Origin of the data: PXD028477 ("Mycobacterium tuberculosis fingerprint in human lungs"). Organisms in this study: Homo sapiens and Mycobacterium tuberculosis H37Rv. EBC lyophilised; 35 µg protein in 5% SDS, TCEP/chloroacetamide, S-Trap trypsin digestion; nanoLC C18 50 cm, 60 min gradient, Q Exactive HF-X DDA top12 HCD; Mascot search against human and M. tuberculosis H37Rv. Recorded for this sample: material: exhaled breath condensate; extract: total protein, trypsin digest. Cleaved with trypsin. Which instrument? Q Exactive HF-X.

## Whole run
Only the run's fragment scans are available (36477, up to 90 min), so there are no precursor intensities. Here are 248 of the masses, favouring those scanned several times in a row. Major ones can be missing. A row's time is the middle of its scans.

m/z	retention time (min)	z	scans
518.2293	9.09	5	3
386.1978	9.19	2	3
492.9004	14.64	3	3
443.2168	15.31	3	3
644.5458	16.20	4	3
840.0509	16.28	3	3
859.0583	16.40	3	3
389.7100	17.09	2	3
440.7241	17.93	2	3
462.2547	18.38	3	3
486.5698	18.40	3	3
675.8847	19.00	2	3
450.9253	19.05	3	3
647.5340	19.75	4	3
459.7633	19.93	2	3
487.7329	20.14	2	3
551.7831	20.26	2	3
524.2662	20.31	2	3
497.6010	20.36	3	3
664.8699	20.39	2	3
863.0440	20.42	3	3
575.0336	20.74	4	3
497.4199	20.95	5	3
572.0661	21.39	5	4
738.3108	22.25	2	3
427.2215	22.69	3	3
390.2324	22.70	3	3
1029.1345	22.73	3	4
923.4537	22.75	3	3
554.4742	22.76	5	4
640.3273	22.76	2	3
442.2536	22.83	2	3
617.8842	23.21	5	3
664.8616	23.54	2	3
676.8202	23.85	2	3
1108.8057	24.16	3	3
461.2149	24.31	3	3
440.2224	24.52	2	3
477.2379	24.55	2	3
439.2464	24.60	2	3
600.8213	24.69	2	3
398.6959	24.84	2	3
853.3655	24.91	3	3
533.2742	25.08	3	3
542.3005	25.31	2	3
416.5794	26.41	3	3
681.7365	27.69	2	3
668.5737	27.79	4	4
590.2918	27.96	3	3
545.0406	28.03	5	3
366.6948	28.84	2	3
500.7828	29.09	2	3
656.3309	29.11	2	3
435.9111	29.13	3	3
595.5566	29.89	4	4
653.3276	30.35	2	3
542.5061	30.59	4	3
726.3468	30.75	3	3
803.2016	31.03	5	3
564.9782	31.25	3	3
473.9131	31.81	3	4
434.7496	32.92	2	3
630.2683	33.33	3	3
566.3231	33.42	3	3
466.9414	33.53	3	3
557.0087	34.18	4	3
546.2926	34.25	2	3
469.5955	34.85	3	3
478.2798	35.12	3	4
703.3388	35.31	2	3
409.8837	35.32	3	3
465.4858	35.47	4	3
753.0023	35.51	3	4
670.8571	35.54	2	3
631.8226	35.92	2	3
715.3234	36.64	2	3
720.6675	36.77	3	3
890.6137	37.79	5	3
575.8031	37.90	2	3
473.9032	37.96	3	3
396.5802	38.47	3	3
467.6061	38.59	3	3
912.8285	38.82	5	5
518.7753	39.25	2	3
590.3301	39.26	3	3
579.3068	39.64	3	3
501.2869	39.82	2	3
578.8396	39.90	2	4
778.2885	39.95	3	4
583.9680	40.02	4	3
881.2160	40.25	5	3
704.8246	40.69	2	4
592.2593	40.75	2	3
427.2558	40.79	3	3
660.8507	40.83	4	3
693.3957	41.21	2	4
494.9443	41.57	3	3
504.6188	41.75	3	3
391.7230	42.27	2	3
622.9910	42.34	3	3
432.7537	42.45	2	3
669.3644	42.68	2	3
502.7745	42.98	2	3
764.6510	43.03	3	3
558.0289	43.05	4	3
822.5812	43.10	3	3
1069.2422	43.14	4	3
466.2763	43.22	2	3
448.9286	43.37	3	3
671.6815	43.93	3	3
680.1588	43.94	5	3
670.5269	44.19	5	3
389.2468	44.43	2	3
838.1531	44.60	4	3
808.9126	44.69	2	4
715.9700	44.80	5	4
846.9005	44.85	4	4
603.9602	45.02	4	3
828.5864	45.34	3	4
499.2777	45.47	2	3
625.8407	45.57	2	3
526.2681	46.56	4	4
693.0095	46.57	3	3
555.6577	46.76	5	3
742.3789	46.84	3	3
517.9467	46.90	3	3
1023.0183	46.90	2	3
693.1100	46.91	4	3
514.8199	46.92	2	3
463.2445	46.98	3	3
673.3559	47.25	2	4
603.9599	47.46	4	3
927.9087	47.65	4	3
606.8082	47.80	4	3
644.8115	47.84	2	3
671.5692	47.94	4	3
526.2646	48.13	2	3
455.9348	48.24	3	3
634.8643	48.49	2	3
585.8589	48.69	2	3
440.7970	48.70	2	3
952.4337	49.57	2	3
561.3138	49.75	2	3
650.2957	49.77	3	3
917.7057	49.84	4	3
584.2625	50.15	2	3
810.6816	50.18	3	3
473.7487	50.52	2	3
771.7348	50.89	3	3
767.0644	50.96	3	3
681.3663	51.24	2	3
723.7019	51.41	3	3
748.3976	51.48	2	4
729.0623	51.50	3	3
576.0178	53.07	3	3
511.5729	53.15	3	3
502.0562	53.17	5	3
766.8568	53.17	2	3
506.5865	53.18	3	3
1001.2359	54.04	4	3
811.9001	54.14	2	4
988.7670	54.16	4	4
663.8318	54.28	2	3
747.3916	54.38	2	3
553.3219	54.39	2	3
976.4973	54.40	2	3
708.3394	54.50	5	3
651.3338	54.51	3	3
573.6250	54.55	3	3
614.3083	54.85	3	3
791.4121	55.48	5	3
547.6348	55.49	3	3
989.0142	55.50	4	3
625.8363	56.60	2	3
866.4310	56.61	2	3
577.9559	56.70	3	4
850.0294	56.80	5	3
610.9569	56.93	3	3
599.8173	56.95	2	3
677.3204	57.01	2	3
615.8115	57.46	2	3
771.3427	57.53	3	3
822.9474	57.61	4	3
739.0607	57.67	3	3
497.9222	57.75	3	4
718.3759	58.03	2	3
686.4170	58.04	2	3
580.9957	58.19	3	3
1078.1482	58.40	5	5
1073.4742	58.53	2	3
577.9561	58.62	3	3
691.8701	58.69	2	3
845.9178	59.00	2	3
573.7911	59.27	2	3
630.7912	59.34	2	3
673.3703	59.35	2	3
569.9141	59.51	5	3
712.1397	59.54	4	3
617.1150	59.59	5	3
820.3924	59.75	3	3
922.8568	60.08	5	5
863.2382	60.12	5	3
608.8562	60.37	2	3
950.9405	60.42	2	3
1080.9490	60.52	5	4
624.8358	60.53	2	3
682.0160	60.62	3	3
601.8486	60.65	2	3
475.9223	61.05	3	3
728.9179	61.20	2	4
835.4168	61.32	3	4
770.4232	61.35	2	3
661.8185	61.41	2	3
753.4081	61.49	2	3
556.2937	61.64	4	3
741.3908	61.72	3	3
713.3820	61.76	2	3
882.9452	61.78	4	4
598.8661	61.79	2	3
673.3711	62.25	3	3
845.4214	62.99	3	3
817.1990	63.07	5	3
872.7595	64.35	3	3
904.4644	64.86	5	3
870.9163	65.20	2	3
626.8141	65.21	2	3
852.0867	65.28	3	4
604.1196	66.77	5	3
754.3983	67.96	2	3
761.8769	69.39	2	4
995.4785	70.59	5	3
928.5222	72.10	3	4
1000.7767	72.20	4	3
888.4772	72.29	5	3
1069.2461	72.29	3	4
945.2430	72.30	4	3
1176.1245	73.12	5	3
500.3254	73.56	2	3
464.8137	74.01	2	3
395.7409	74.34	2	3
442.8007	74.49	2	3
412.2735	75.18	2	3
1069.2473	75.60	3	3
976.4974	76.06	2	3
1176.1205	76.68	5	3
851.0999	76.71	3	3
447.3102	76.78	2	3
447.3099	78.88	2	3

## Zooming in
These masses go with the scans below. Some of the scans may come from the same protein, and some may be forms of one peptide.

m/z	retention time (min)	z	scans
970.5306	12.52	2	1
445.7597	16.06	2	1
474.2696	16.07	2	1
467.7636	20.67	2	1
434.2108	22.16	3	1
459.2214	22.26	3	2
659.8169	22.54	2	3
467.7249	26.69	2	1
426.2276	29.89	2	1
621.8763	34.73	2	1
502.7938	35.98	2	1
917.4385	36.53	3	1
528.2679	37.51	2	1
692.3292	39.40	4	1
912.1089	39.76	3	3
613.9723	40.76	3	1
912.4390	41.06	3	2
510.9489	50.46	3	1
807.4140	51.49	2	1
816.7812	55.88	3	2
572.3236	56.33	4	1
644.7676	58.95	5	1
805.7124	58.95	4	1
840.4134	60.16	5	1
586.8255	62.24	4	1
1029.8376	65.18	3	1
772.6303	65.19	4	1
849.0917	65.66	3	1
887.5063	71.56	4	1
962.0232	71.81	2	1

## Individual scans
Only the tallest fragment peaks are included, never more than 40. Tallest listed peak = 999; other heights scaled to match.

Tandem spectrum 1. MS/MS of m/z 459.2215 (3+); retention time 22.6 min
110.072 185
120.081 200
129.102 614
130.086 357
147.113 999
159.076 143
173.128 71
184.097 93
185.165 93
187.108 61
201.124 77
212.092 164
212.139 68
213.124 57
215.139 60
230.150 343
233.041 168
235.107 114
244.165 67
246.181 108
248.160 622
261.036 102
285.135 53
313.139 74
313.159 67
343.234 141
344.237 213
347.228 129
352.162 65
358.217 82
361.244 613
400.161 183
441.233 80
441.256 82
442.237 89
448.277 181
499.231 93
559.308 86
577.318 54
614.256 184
Labelled peaks: 147.113: y(1), 246.181: y(2), 347.228: y(3), 448.277: y(4), 400.161: b(3), 499.231: b(4), 614.256: b(5), 129.102: y(1)-H2O, 130.086: y(1)-NH3, 559.308: y(5)-NH3, 235.107: a(2), 352.162: internal HVD, 110.072: imm H, 120.081: imm F
Peptide: DFHVDE[Carbamidomethyl]QTTVK - likely

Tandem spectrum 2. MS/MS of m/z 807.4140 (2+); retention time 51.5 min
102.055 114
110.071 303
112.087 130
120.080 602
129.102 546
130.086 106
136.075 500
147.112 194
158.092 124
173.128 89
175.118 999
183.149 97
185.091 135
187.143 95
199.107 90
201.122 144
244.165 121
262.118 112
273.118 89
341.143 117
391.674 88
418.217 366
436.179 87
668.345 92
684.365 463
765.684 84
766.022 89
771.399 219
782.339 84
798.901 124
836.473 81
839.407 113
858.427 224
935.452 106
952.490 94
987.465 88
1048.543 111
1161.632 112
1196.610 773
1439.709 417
Labelled peaks: 175.118: y(1), 839.407: y(6), 952.490: y(7), 1196.610: y(9), 262.118: b(2), 418.217: b(3), 935.452: b(7), 1048.543: b(8), 1439.709: b(11), 158.092: y(1)-NH3, 273.118: y(2)-NH3, 436.179: y(3)-NH3, 668.345: y(10)-NH3 2+, 798.901: p-NH3 2+, 112.087: imm R-NH3, 120.080: imm F, 136.075: imm Y
Peptide: FNRPFLC[Carbamidomethyl]ILYDR - near certain

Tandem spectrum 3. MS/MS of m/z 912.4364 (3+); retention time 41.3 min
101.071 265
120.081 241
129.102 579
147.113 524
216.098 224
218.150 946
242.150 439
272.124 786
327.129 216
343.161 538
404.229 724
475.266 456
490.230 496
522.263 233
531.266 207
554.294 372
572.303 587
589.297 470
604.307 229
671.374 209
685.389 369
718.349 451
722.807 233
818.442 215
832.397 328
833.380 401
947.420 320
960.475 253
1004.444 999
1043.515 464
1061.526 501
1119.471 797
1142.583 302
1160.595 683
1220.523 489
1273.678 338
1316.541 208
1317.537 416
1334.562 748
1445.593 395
Labelled peaks: 147.113: y(1), 218.150: y(2), 404.229: y(3), 475.266: y(4), 604.307: y(5), 718.349: y(6), 833.380: y(7), 947.420: y(8), 1004.444: y(9), 1119.471: y(10), 1220.523: y(11), 1334.562: y(12), 272.124: b(3), 343.161: b(4), 490.230: b(5), 589.297: b(6), 960.475: b(9), 1061.526: b(10), 531.266: b(10) 2+, 1160.595: b(11), 1273.678: b(12), 129.102: y(1)-H2O, 1316.541: y(12)-H2O, 1317.537: y(12)-NH3, 1445.593: y(13)-NH3, 722.807: y(13)-H2O 2+, 1043.515: b(10)-H2O, 522.263: b(10)-H2O 2+, 1142.583: b(11)-H2O, 216.098: internal NT, 242.150: internal IQ, 101.071: imm Q, 120.081: imm F
Peptide: GDVAFVKDQTVIQNTDGNN[Deamidated]NEAWAK - toss-up; alternatively GDVAFVKDQTVIQNTDGN[Deamidated]NNEAWAK - toss-up; alternatively GDVAFVKDQTVIQNTDGNNN[Deamidated]EAWAK - long shot
Localization is not certain.

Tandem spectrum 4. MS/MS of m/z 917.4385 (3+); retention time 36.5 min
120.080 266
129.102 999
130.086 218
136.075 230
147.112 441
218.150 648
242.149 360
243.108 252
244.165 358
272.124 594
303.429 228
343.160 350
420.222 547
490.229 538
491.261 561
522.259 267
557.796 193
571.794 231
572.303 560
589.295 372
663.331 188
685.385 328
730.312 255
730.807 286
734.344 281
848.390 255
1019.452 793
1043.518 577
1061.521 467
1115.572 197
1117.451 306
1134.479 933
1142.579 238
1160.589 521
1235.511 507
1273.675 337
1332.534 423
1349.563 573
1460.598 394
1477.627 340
Labelled peaks: 147.112: y(1), 218.150: y(2), 420.222: y(3), 491.261: y(4), 734.344: y(6), 848.390: y(7), 1019.452: y(9), 1134.479: y(10), 1235.511: y(11), 1349.563: y(12), 1477.627: y(13), 272.124: b(3), 343.160: b(4), 490.229: b(5), 589.295: b(6), 1061.521: b(10), 1160.589: b(11), 1273.675: b(12), 129.102: y(1)-H2O, 130.086: y(1)-NH3, 1117.451: y(10)-NH3, 1332.534: y(12)-NH3, 1460.598: y(13)-NH3, 730.312: y(13)-H2O 2+, 730.807: y(13)-NH3 2+, 1043.518: b(10)-H2O, 522.259: b(10)-H2O 2+, 1142.579: b(11)-H2O, 571.794: b(11)-H2O 2+, 242.149: internal IQ, 243.108: internal QN, 120.080: imm F
Peptide: GDVAFVKDQTVIQNTDGNNNEAW[Oxidation]AK - very likely

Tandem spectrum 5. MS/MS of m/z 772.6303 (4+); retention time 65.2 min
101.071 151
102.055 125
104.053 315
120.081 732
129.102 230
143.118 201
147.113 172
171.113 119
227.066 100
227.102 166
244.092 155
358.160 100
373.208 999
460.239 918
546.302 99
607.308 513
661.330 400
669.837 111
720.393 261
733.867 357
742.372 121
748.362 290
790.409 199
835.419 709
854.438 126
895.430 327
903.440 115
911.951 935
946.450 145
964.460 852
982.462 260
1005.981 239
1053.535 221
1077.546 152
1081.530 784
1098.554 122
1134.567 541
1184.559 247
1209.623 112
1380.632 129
Labelled peaks: 147.113: y(1), 373.208: y(3), 460.239: y(4), 607.308: y(5), 720.393: y(6), 835.419: y(7), 964.460: y(8), 1077.546: y(9), 1134.567: y(10), 1380.632: y(12), 546.302: b(4), 661.330: b(5), 748.362: b(6), 895.430: b(7), 982.462: b(8), 1081.530: b(9), 1209.623: b(10), 669.837: b(11) 2+, 733.867: b(12) 2+, 790.409: b(13) 2+, 854.438: b(14) 2+, 911.951: b(15) 2+, 1005.981: b(17) 2+, 1184.559: b(20) 2+, 129.102: y(1)-H2O, 946.450: y(8)-H2O, 903.440: b(15)-NH3 2+, 1053.535: a(9), 143.118: internal GL-CO, 171.113: internal GL, 227.102: internal PE, 244.092: internal QD, 358.160: internal IED, 101.071: imm Q, 102.055: imm E, 104.053: imm M, 120.081: imm F
Peptide: FRIEDSFSVKEQLQDMGLEDLFSPEK - near certain

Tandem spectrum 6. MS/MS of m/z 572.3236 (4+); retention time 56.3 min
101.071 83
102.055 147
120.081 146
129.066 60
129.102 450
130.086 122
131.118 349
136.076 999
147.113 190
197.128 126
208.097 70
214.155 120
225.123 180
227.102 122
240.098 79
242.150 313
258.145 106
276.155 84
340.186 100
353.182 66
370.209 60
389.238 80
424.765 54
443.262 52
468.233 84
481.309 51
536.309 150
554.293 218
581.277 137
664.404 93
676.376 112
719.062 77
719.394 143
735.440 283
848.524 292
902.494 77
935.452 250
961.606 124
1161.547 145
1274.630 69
Labelled peaks: 147.113: y(1), 276.155: y(2), 389.238: y(3), 536.309: y(4), 664.404: y(5), 735.440: y(6), 848.524: y(7), 424.765: y(7) 2+, 961.606: y(8), 481.309: y(8) 2+, 902.494: y(15) 2+, 242.150: b(2), 370.209: b(3), 129.102: y(1)-H2O, 130.086: y(1)-NH3, 258.145: y(2)-H2O, 225.123: b(2)-NH3, 353.182: b(3)-NH3, 214.155: a(2), 101.071: imm Q, 102.055: imm E, 120.081: imm F
Peptide: LQQLEDKLNNELLAKFLEK - near certain

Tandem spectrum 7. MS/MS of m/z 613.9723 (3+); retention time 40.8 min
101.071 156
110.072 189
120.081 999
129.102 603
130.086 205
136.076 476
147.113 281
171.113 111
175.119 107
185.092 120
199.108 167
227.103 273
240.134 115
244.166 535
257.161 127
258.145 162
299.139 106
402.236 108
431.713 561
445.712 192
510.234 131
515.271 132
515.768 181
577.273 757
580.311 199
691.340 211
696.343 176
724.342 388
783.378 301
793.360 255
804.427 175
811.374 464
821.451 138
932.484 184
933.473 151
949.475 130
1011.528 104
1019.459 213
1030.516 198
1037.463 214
Labelled peaks: 147.113: y(1), 580.311: y(5), 821.451: y(7), 932.484: y(8), 515.271: y(9) 2+, 577.273: b(5), 724.342: b(6), 811.374: b(7), 1019.459: b(9), 510.234: b(9) 2+, 783.378: b(14) 2+, 129.102: y(1)-H2O, 130.086: y(1)-NH3, 257.161: y(2)-H2O, 258.145: y(2)-NH3, 691.340: y(6)-NH3, 804.427: y(7)-NH3, 1011.528: y(9)-H2O, 793.360: b(7)-H2O, 445.712: b(8)-H2O 2+, 696.343: a(6), 185.092: internal SP, 101.071: imm Q, 120.081: imm F
Peptide: RFGSEFSPE[Dehydrated]LQASFQK - very likely

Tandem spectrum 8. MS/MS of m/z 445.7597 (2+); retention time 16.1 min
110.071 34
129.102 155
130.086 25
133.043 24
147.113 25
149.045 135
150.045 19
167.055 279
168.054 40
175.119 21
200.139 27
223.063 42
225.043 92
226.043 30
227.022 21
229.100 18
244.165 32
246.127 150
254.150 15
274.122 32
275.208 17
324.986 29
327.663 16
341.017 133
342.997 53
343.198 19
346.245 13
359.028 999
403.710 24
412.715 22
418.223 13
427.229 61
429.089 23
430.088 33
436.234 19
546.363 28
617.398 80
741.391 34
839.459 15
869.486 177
Labelled peaks: 147.113: y(1), 275.208: y(2), 346.245: y(3), 546.363: y(5), 617.398: y(6), 274.122: b(2), 129.102: y(1)-H2O, 130.086: y(1)-NH3, 133.043: a(1), 246.127: a(2)
Peptide: C[Carbamidomethyl]LASIAKK - very likely

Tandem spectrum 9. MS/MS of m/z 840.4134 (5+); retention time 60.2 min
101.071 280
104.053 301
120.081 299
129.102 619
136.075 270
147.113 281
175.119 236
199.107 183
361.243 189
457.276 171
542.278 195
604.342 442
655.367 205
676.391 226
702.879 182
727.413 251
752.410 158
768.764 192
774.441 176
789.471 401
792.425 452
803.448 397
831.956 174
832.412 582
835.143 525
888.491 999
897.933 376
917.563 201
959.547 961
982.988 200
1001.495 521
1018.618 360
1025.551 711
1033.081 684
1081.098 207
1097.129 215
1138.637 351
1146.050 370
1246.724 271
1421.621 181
Labelled peaks: 147.113: y(1), 1421.621: y(11), 1001.495: y(17) 2+, 1146.050: y(20) 2+, 832.412: b(15) 2+, 897.933: b(16) 2+, 982.988: b(18) 2+, 129.102: y(1)-H2O, 457.276: b(8)-H2O 2+, 101.071: imm Q, 104.053: imm M, 136.075: imm Y
Peptide: LKHLIQTPSGC[Carbamidomethyl]GEQNMIGMTPTVIAVHYLDSTDQWEK - toss-up

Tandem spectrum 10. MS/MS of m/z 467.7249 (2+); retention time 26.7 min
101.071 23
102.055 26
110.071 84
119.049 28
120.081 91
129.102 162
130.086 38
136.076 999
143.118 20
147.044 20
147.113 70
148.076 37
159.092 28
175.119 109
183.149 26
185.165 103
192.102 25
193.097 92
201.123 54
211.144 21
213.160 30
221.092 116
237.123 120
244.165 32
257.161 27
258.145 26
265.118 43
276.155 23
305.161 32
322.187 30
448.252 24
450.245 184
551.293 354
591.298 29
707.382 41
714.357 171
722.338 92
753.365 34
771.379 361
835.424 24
Labelled peaks: 175.119: y(1), 322.187: y(2), 450.245: y(4), 551.293: y(5), 714.357: y(6), 771.379: y(7), 221.092: b(2), 305.161: y(2)-NH3, 753.365: y(7)-H2O, 193.097: a(2), 237.123: internal YT-CO, 265.118: internal YT, 120.081: imm F, 136.076: imm Y
Peptide: YGYTGAFR - near certain

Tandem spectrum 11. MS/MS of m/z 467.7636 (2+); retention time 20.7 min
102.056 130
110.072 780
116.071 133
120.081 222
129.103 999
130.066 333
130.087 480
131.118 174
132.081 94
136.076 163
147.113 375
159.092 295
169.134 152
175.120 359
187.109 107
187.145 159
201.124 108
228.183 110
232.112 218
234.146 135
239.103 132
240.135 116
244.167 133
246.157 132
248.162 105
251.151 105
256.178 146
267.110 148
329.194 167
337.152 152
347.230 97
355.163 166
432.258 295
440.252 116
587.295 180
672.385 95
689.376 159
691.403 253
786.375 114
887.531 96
Labelled peaks: 147.113: y(1), 234.146: y(2), 347.230: y(3), 587.295: b(5), 129.103: y(1)-H2O, 130.087: y(1)-NH3, 440.252: b(4)-H2O, 102.056: imm E
Peptide: TKVEEISK isolated at M+1 - long shot; alternatively ELSKELSK isolated at M+1 - long shot
Different peptides fit this precursor.
From: E3 ubiquitin-protein ligase TTC3 (TTC3, P53804), if the peptide is right

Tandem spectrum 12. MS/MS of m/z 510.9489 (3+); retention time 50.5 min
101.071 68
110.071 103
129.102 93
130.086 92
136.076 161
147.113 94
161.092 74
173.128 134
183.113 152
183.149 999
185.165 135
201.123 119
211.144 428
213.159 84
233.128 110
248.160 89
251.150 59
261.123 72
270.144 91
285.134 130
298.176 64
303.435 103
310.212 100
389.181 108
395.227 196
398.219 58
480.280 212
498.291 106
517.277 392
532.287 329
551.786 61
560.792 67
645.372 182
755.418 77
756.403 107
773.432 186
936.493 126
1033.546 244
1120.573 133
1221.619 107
Labelled peaks: 147.113: y(1), 248.160: y(2), 395.227: y(3), 532.287: y(4), 645.372: y(5), 773.432: y(6), 936.493: y(7), 1033.546: y(8), 517.277: y(8) 2+, 1120.573: y(9), 560.792: y(9) 2+, 1221.619: y(10), 211.144: b(2), 310.212: b(3), 498.291: b(5), 129.102: y(1)-H2O, 130.086: y(1)-NH3, 755.418: y(6)-H2O, 756.403: y(6)-NH3, 551.786: y(9)-H2O 2+, 480.280: b(5)-H2O, 183.149: a(2), 173.128: internal VT-CO, 183.113: internal VT-H2O, 185.165: internal IV-CO, 201.123: internal VT, 213.159: internal IV, 233.128: internal PY-CO, 251.150: internal IH, 261.123: internal PY, 285.134: internal HF, 389.181: internal PYQ, 398.219: internal IHF, 101.071: imm Q, 110.071: imm H, 136.076: imm Y
Peptide: PIVTSPYQIHFTK - near certain

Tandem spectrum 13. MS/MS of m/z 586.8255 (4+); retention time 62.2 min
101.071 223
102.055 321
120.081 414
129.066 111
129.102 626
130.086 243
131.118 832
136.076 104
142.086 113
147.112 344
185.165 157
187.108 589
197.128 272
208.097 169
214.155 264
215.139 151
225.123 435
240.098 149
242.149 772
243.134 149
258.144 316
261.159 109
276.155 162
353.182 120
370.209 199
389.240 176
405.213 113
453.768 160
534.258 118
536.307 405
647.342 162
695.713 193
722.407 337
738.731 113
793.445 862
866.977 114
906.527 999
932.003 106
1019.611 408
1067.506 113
Compared with scan 6, the neutral mass is about 58.01 Da heavier. The peaks in common include that scan's b(2), b(3), y(1), y(2), y(3) and y(4). Shifted by that mass, divided by the ion's charge: that scan's y(5) to 722.407, y(6) to 793.445, y(7) to 906.527, y(7) 2+ to 453.768, y(8) to 1019.611.
Labelled peaks: 147.112: y(1), 276.155: y(2), 389.240: y(3), 536.307: y(4), 722.407: y(5), 793.445: y(6), 906.527: y(7), 453.768: y(7) 2+, 1019.611: y(8), 866.977: y(14) 2+, 242.149: b(2), 370.209: b(3), 129.102: y(1)-H2O, 130.086: y(1)-NH3, 258.144: y(2)-H2O, 225.123: b(2)-NH3, 353.182: b(3)-NH3, 214.155: a(2), 215.139: internal LE-CO, 243.134: internal LE, 261.159: internal FL, 405.213: internal AK[Carboxymethyl]F, 101.071: imm Q, 102.055: imm E, 120.081: imm F
Peptide: LQQLEDKLNNELLAK[Carboxymethyl]FLEK - likely

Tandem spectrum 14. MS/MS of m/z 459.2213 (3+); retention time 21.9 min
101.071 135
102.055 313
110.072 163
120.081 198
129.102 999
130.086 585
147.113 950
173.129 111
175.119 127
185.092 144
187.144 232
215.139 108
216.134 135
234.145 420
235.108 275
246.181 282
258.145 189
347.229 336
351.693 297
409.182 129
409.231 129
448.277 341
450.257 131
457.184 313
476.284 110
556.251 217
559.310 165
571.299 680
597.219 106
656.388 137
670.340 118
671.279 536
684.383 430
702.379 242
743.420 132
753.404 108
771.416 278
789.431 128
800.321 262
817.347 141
Labelled peaks: 147.113: y(1), 246.181: y(2), 347.229: y(3), 448.277: y(4), 457.184: b(3), 556.251: b(4), 671.279: b(5), 800.321: b(6), 129.102: y(1)-H2O, 130.086: y(1)-NH3, 559.310: y(5)-NH3, 235.108: a(2), 409.182: internal H[Carbamidomethyl]VD, 101.071: imm Q, 102.055: imm E, 110.072: imm H, 120.081: imm F
Peptide: DFH[Carbamidomethyl]VDEQTTVK - toss-up; alternatively [Carbamidomethyl]-DFHVDEQTTVK - long shot; alternatively D[Carbamidomethyl]FHVDEQTTVK - long shot
Localization is not certain.

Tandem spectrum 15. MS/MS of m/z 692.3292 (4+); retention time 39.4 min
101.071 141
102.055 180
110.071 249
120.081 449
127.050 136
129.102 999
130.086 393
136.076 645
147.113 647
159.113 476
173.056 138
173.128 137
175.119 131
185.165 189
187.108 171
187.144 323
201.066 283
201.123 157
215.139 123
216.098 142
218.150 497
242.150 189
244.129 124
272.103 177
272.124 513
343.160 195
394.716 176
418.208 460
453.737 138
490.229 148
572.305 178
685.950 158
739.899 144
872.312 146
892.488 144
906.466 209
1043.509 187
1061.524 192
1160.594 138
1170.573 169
Labelled peaks: 147.113: y(1), 218.150: y(2), 173.056: b(2), 272.124: b(3), 343.160: b(4), 490.229: b(5), 1061.524: b(10), 1160.594: b(11), 129.102: y(1)-H2O, 130.086: y(1)-NH3, 201.123: y(2)-NH3, 418.208: y(3)-H2O, 1043.509: b(10)-H2O, 244.129: a(3), 101.071: imm Q, 102.055: imm E, 120.081: imm F
Peptide: GDVAFVKDQTVIQNTDGNNNEAW[Dioxidation]AK - long shot

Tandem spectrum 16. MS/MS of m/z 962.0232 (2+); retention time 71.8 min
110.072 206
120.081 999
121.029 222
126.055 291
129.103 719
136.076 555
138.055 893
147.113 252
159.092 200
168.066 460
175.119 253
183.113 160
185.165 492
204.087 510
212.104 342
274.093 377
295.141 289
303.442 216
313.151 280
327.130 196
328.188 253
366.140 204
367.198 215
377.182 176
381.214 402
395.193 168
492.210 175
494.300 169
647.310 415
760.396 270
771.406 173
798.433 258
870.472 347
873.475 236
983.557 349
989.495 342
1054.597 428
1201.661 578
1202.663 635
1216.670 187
Labelled peaks: 147.113: y(1), 381.214: y(3), 494.300: y(4), 771.406: y(6), 870.472: y(7), 983.557: y(8), 1054.597: y(9), 1201.661: y(10), 798.433: y(14) 2+, 328.188: b(3), 129.103: y(1)-H2O, 185.165: a(2), 377.182: internal VNY, 395.193: internal PN[Ammonia-loss]TV, 120.081: imm F, 136.076: imm Y, 1202.663: y(10) isotope
Peptide: VLDPN[Ammonia-loss]TVFALVNYISFK - long shot

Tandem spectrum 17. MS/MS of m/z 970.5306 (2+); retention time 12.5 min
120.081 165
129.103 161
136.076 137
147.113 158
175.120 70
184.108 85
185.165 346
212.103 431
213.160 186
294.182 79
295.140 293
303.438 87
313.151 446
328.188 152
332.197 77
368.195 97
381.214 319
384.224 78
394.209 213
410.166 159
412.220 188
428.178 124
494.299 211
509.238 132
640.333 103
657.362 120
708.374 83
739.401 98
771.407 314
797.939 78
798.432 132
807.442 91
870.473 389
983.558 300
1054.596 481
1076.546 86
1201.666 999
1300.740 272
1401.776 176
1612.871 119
Labelled peaks: 147.113: y(1), 294.182: y(2), 381.214: y(3), 494.299: y(4), 657.362: y(5), 771.407: y(6), 870.473: y(7), 983.558: y(8), 1054.596: y(9), 1201.666: y(10), 1300.740: y(11), 1401.776: y(12), 1612.871: y(14), 213.160: b(2), 328.188: b(3), 640.333: b(6), 739.401: b(7), 129.103: y(1)-H2O, 797.939: y(14)-H2O 2+, 798.432: y(14)-NH3 2+, 185.165: a(2), 184.108: internal PN-CO, 212.103: internal PN, 295.140: internal PNT-H2O, 313.151: internal PNT, 332.197: internal FAL, 412.220: internal PNTV, 428.178: internal DPNT, 120.081: imm F, 136.076: imm Y
Peptide: VLDPNTVFALVNYISFK - near certain

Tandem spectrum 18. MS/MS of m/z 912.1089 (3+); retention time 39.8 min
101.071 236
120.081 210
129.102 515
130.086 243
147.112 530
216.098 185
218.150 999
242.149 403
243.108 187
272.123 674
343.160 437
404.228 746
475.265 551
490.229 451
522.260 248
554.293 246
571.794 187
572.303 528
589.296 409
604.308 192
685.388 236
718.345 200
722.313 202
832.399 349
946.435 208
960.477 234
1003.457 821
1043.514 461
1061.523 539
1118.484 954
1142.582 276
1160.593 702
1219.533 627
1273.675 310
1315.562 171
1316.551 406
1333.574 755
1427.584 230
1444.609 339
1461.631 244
Relative to scan 4, the neutral mass is about 15.99 Da lighter. Shared peaks include scan 4's b(4), b(5), b(6), b(10), b(11), b(12), y(1) and y(2). Moved by the same mass: that scan's y(3) to 404.228, y(4) to 475.265, y(6) to 718.345, y(7) to 832.399, y(9) to 1003.457.
Labelled peaks: 147.112: y(1), 218.150: y(2), 404.228: y(3), 475.265: y(4), 604.308: y(5), 718.345: y(6), 832.399: y(7), 946.435: y(8), 1003.457: y(9), 1118.484: y(10), 1219.533: y(11), 1333.574: y(12), 1461.631: y(13), 272.123: b(3), 343.160: b(4), 490.229: b(5), 589.296: b(6), 960.477: b(9), 1061.523: b(10), 1160.593: b(11), 1273.675: b(12), 129.102: y(1)-H2O, 130.086: y(1)-NH3, 1315.562: y(12)-H2O, 1316.551: y(12)-NH3, 1444.609: y(13)-NH3, 722.313: y(13)-H2O 2+, 1043.514: b(10)-H2O, 522.260: b(10)-H2O 2+, 1142.582: b(11)-H2O, 571.794: b(11)-H2O 2+, 216.098: internal NT, 242.149: internal IQ, 243.108: internal QN, 101.071: imm Q, 120.081: imm F
Peptide: GDVAFVKDQTVIQNTDGNNNEAWAK - near certain

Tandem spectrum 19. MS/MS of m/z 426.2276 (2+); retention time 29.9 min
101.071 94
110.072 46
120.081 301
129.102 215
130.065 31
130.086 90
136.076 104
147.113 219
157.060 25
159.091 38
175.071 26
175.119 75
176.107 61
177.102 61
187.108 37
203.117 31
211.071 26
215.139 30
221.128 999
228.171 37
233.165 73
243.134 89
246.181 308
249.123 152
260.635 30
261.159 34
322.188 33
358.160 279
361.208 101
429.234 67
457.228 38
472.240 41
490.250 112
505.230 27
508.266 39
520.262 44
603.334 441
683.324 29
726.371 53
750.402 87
Labelled peaks: 147.113: y(1), 246.181: y(2), 361.208: y(3), 490.250: y(4), 603.334: y(5), 750.402: y(6), 249.123: b(2), 129.102: y(1)-H2O, 130.086: y(1)-NH3, 228.171: y(2)-H2O, 472.240: y(4)-H2O, 221.128: a(2), 215.139: internal LE-CO, 233.165: internal FL-CO, 243.134: internal LE, 261.159: internal FL, 358.160: internal LED, 457.228: internal LEDV, 505.230: internal FLED, 120.081: imm F
Peptide: TFLEDVK - near certain

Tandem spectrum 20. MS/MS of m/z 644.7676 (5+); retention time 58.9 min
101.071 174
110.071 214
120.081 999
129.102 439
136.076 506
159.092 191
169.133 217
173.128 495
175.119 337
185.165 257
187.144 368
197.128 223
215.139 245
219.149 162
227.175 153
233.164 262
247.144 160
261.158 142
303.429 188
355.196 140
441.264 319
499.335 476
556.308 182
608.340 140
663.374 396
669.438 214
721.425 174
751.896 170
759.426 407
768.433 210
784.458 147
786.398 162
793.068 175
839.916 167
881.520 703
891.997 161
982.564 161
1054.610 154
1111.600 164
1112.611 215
Labelled peaks: 175.119: y(1), 499.335: y(4), 669.438: y(6), 881.520: y(8), 441.264: y(8) 2+, 982.564: y(9), 1111.600: y(10), 556.308: y(10) 2+, 663.374: y(12) 2+, 247.144: b(2), 768.433: b(14) 2+, 759.426: b(14)-H2O 2+, 219.149: a(2), 169.133: internal PV-CO, 187.144: internal IT-CO, 197.128: internal PV, 215.139: internal IT, 227.175: internal LL, 233.164: internal FI-CO, 261.158: internal FI, 101.071: imm Q, 110.071: imm H, 120.081: imm F, 1112.611: y(10) isotope
Peptide: VFTVDHKLLPVGQTVFITIETPDGIPVKR - very likely

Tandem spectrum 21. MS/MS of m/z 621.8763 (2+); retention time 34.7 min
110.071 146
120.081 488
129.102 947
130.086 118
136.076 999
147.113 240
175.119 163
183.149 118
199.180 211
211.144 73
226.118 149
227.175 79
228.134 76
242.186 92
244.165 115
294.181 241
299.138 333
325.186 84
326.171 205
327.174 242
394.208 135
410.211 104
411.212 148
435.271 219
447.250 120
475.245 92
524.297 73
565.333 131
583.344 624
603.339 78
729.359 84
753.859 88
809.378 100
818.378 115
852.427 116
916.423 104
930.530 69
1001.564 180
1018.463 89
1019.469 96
Labelled peaks: 147.113: y(1), 583.344: y(5), 930.530: y(8), 1001.564: y(9), 565.333: y(10) 2+, 242.186: b(2), 129.102: y(1)-H2O, 130.086: y(1)-NH3, 120.081: imm F
Peptide: IKASFIPPLEK - near certain

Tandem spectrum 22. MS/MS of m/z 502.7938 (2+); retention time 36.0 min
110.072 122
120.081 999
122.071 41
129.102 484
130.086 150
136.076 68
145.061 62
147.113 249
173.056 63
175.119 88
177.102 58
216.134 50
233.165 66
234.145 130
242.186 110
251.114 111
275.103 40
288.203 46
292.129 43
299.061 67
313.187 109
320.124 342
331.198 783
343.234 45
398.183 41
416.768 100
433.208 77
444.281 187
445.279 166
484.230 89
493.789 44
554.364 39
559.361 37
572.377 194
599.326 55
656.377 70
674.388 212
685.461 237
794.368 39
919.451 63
Labelled peaks: 147.113: y(1), 234.145: y(2), 331.198: y(3), 444.281: y(4), 572.377: y(5), 685.461: y(6), 343.234: y(6) 2+, 416.768: y(7) 2+, 445.279: y(8) 2+, 173.056: b(2), 320.124: b(3), 433.208: b(4), 674.388: b(6), 129.102: y(1)-H2O, 130.086: y(1)-NH3, 216.134: y(2)-H2O, 313.187: y(3)-H2O, 554.364: y(5)-H2O, 656.377: b(6)-H2O, 145.061: a(2), 292.129: a(3), 493.789: p-H2O 2+, 242.186: internal LK, 120.081: imm F
Peptide: DGFLKIPSK - near certain

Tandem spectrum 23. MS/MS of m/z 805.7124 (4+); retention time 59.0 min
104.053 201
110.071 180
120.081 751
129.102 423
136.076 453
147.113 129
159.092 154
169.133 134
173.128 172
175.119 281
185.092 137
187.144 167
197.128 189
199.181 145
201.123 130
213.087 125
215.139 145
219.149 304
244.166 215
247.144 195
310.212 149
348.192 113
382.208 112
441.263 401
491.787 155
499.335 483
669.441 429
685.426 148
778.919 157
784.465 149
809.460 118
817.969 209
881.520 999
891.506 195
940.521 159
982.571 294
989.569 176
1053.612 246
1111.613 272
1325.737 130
The same neutral mass as scan 20, at another charge and at about the same time. The peaks in common include scan 20's b(2), y(1), y(4), y(6), y(8), y(8) 2+, y(9) and y(10).
Labelled peaks: 175.119: y(1), 499.335: y(4), 669.441: y(6), 784.465: y(7), 881.520: y(8), 441.263: y(8) 2+, 982.571: y(9), 491.787: y(9) 2+, 1111.613: y(10), 1325.737: y(12), 247.144: b(2), 348.192: b(3), 940.521: b(8), 1053.612: b(9), 817.969: b(15) 2+, 891.506: b(16) 2+, 809.460: b(15)-NH3 2+, 989.569: b(18)-H2O 2+, 219.149: a(2), 169.133: internal PV-CO, 173.128: internal TV-CO, 185.092: internal PD-CO, 187.144: internal IT-CO, 197.128: internal PV, 201.123: internal TV, 213.087: internal PD, 215.139: internal IT, 310.212: internal LPV, 382.208: internal PVGQ, 110.071: imm H, 120.081: imm F
Peptide: VFTVDHKLLPVGQTVFITIETPDGIPVKR - near certain

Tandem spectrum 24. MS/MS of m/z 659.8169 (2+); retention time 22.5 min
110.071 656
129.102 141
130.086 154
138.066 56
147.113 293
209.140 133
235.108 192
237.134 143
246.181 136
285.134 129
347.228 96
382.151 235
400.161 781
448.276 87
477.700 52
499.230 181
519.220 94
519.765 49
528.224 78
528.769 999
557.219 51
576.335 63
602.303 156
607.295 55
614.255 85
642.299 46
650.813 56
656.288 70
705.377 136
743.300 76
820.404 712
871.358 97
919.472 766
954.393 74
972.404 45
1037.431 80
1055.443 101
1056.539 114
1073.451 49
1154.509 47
Labelled peaks: 147.113: y(1), 246.181: y(2), 347.228: y(3), 448.276: y(4), 576.335: y(5), 705.377: y(6), 820.404: y(7), 919.472: y(8), 1056.539: y(9), 528.769: y(9) 2+, 602.303: y(10) 2+, 400.161: b(3), 499.230: b(4), 614.255: b(5), 743.300: b(6), 871.358: b(7), 972.404: b(8), 1073.451: b(9), 129.102: y(1)-H2O, 130.086: y(1)-NH3, 519.765: y(9)-H2O 2+, 382.151: b(3)-H2O, 954.393: b(8)-H2O, 477.700: b(8)-H2O 2+, 1055.443: b(9)-H2O, 528.224: b(9)-H2O 2+, 1154.509: b(10)-H2O, 235.108: a(2), 650.813: p-H2O 2+, 209.140: internal HV-CO, 237.134: internal HV, 285.134: internal FH, 110.071: imm H
Peptide: DFHVDEQTTVK - near certain

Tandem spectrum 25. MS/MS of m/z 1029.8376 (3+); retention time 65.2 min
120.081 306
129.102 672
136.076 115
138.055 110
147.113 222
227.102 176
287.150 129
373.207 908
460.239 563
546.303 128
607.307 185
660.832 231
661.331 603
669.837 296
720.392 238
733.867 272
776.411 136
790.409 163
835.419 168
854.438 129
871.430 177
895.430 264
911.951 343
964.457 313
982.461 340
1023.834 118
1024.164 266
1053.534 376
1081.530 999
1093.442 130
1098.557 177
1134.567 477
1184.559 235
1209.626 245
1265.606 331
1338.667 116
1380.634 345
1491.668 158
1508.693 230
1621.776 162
The same neutral mass as scan 5, in a different charge state and at about the same time. Shared peaks include scan 5's y(3), y(4), y(5), y(6), y(7), y(8), y(10) and y(12).
Labelled peaks: 147.113: y(1), 373.207: y(3), 460.239: y(4), 607.307: y(5), 720.392: y(6), 835.419: y(7), 964.457: y(8), 1134.567: y(10), 1265.606: y(11), 1380.634: y(12), 1508.693: y(13), 1621.776: y(14), 546.303: b(4), 661.331: b(5), 895.430: b(7), 982.461: b(8), 1081.530: b(9), 1209.626: b(10), 1338.667: b(11), 669.837: b(11) 2+, 733.867: b(12) 2+, 790.409: b(13) 2+, 854.438: b(14) 2+, 911.951: b(15) 2+, 1184.559: b(20) 2+, 129.102: y(1)-H2O, 1491.668: y(13)-NH3, 287.150: b(2)-NH3, 660.832: b(11)-H2O 2+, 1053.534: a(9), 1023.834: p-H2O 3+, 1024.164: p-NH3 3+, 227.102: internal PE, 120.081: imm F
Peptide: FRIEDSFSVKEQLQDMGLEDLFSPEK - near certain

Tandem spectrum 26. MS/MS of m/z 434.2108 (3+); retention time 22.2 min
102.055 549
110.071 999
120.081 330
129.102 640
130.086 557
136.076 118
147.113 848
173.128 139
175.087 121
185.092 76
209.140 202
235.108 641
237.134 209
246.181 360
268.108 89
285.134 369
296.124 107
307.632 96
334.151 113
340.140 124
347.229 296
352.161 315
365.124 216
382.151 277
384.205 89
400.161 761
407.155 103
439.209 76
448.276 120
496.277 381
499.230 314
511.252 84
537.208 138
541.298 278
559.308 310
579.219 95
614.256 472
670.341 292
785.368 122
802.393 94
Against scan 24, the neutral mass is about 18.01 Da lighter. Recurring here: scan 24's b(3), b(4), b(5), y(1), y(2), y(3) and y(4). Moved by the same mass: that scan's y(7) to 802.393.
Labelled peaks: 147.113: y(1), 246.181: y(2), 347.229: y(3), 448.276: y(4), 802.393: y(7), 400.161: b(3), 499.230: b(4), 614.256: b(5), 307.632: b(5) 2+, 129.102: y(1)-H2O, 130.086: y(1)-NH3, 559.308: y(5)-NH3, 670.341: y(6)-NH3, 785.368: y(7)-NH3, 511.252: y(9)-NH3 2+, 382.151: b(3)-H2O, 235.108: a(2), 209.140: internal HV-CO, 237.134: internal HV, 285.134: internal FH, 352.161: internal HVD, 384.205: internal FHV, 110.071: imm H, 120.081: imm F
Peptide: DFHVDE[Dehydrated]QTTVK - likely

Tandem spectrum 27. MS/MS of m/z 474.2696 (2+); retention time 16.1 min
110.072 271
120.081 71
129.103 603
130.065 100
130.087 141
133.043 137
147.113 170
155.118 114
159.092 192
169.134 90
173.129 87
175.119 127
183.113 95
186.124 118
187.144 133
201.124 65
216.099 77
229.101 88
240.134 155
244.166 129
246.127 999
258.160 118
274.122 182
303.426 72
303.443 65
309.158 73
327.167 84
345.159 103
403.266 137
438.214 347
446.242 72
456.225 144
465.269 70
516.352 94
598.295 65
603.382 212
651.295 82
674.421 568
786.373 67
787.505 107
Against scan 8, the neutral mass is about 57.02 Da heavier. Shared peaks include that scan's b(2) and y(1). Moved by the same mass: that scan's y(3) to 403.266, y(5) to 603.382, y(6) to 674.421.
Labelled peaks: 147.113: y(1), 403.266: y(3), 516.352: y(4), 603.382: y(5), 674.421: y(6), 787.505: y(7), 274.122: b(2), 345.159: b(3), 129.103: y(1)-H2O, 130.087: y(1)-NH3, 133.043: a(1), 246.127: a(2), 465.269: p-H2O 2+, 173.129: internal SI-CO, 183.113: internal SI-H2O, 201.124: internal SI
Peptide: C[Carbamidomethyl]LASIAK[Carbamidomethyl]K - likely

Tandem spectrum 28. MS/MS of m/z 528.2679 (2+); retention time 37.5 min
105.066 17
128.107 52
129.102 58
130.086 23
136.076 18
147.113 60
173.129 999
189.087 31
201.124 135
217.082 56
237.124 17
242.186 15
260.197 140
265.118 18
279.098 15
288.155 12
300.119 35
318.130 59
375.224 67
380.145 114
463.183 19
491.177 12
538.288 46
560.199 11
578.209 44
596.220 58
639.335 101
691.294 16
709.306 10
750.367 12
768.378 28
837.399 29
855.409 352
Labelled peaks: 147.113: y(1), 260.197: y(2), 375.224: y(3), 538.288: y(4), 639.335: y(5), 768.378: y(6), 855.409: y(7), 201.124: b(2), 288.155: b(3), 129.102: y(1)-H2O, 130.086: y(1)-NH3, 242.186: y(2)-H2O, 750.367: y(6)-H2O, 837.399: y(7)-H2O, 173.129: a(2), 189.087: internal SE-CO, 217.082: internal SE, 237.124: internal TY-CO, 265.118: internal TY, 279.098: internal YD, 300.119: internal SET-H2O, 318.130: internal SET, 380.145: internal TYD, 136.076: imm Y
Peptide: SISETYDLK - near certain

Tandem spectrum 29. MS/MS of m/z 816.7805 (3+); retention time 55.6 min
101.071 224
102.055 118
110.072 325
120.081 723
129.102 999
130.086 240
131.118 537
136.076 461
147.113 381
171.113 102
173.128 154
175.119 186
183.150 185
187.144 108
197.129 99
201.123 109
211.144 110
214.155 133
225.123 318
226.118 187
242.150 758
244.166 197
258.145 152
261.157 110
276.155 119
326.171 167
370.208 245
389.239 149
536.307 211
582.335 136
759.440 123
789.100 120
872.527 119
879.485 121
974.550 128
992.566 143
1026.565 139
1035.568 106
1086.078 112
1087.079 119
Labelled peaks: none
Peptide: no peptide assigned

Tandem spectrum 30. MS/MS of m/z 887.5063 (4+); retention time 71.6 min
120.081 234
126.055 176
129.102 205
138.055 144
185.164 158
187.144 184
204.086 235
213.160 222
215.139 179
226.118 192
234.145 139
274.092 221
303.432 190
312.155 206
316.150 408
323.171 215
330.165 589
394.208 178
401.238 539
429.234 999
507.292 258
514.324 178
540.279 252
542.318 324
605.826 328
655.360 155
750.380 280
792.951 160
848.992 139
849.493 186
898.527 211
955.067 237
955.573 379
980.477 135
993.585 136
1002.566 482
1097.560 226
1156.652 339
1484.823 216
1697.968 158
Labelled peaks: 234.145: y(2), 993.585: y(8), 1156.652: y(9), 1484.823: y(12), 848.992: y(14) 2+, 898.527: y(15) 2+, 955.067: y(16) 2+, 1002.566: y(26) 3+, 215.139: b(2), 330.165: b(3), 429.234: b(4), 542.318: b(5), 129.102: y(1)-H2O, 312.155: b(3)-H2O, 187.144: a(2), 401.238: a(4), 514.324: a(5), 185.164: internal VI-CO, 213.160: internal VI, 226.118: internal PQ, 316.150: internal TDV, 323.171: internal PPQ, 394.208: internal PPQA, 507.292: internal PPQAI, 120.081: imm F, 849.493: y(14) 2+ isotope, 955.573: y(16) 2+ isotope
Peptide: ITDVIPPQAINEFTVLVLVNTIYFKGLWKSK - very likely

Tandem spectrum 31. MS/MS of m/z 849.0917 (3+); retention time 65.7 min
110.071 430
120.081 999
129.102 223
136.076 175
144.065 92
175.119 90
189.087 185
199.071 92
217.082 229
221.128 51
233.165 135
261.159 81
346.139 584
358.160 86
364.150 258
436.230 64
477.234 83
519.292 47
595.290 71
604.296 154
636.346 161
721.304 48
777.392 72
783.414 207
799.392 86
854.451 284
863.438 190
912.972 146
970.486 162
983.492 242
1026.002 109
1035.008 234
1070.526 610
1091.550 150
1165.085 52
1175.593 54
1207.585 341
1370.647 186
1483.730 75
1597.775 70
Labelled peaks: 175.119: y(1), 436.230: y(3), 636.346: y(5), 783.414: y(6), 854.451: y(7), 983.492: y(8), 1070.526: y(9), 1207.585: y(10), 604.296: y(10) 2+, 1370.647: y(11), 1483.730: y(12), 1597.775: y(13), 799.392: y(13) 2+, 863.438: y(14) 2+, 912.972: y(15) 2+, 970.486: y(16) 2+, 1035.008: y(17) 2+, 1091.550: y(18) 2+, 1165.085: y(19) 2+, 217.082: b(2), 364.150: b(3), 477.234: b(4), 721.304: b(6), 1175.593: b(10), 595.290: y(10)-H2O 2+, 1026.002: y(17)-H2O 2+, 199.071: b(2)-H2O, 346.139: b(3)-H2O, 189.087: a(2), 233.165: internal FL-CO, 261.159: internal FL, 358.160: internal LED, 519.292: internal KNLY, 110.071: imm H, 120.081: imm F, 136.076: imm Y
Peptide: DTFLEDVKNLYHSEAFSINFR - very likely

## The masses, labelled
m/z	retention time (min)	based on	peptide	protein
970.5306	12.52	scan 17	VLDPNTVFALVNYISFK	-
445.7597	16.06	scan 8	C[Carbamidomethyl]LASIAKK	-
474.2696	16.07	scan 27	C[Carbamidomethyl]LASIAK[Carbamidomethyl]K (uncertain)	-
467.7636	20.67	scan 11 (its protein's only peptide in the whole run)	TKVEEISK isolated at M+1 (only a guess)	TTC3, if the peptide is right (rests on one peptide)
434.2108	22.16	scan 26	DFHVDE[Dehydrated]QTTVK (uncertain)	-
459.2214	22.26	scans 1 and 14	DFHVDE[Carbamidomethyl]QTTVK (uncertain)	-
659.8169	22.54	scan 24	DFHVDEQTTVK	-
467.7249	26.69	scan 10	YGYTGAFR	-
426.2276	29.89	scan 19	TFLEDVK	-
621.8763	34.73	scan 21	IKASFIPPLEK	-
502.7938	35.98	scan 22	DGFLKIPSK	-
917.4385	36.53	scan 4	GDVAFVKDQTVIQNTDGNNNEAW[Oxidation]AK	-
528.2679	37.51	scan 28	SISETYDLK	-
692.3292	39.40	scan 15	GDVAFVKDQTVIQNTDGNNNEAW[Dioxidation]AK (only a guess)	-
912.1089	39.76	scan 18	GDVAFVKDQTVIQNTDGNNNEAWAK	-
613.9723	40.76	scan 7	RFGSEFSPE[Dehydrated]LQASFQK	-
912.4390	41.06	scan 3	GDVAFVKDQTVIQNTDGNN[Deamidated]NEAWAK (site uncertain)	-
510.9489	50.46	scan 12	PIVTSPYQIHFTK	-
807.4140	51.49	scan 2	FNRPFLC[Carbamidomethyl]ILYDR	-
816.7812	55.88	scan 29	no label	-
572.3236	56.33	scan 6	LQQLEDKLNNELLAKFLEK	-
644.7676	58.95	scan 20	VFTVDHKLLPVGQTVFITIETPDGIPVKR	-
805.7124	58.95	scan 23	VFTVDHKLLPVGQTVFITIETPDGIPVKR	-
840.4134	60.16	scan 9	LKHLIQTPSGC[Carbamidomethyl]GEQNMIGMTPTVIAVHYLDSTDQWEK (uncertain)	-
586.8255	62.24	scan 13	LQQLEDKLNNELLAK[Carboxymethyl]FLEK (uncertain)	-
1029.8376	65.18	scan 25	FRIEDSFSVKEQLQDMGLEDLFSPEK	-
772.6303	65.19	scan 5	FRIEDSFSVKEQLQDMGLEDLFSPEK	-
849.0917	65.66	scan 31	DTFLEDVKNLYHSEAFSINFR	-
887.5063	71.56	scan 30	ITDVIPPQAINEFTVLVLVNTIYFKGLWKSK	-
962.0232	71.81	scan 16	VLDPN[Ammonia-loss]TVFALVNYISFK (only a guess)	-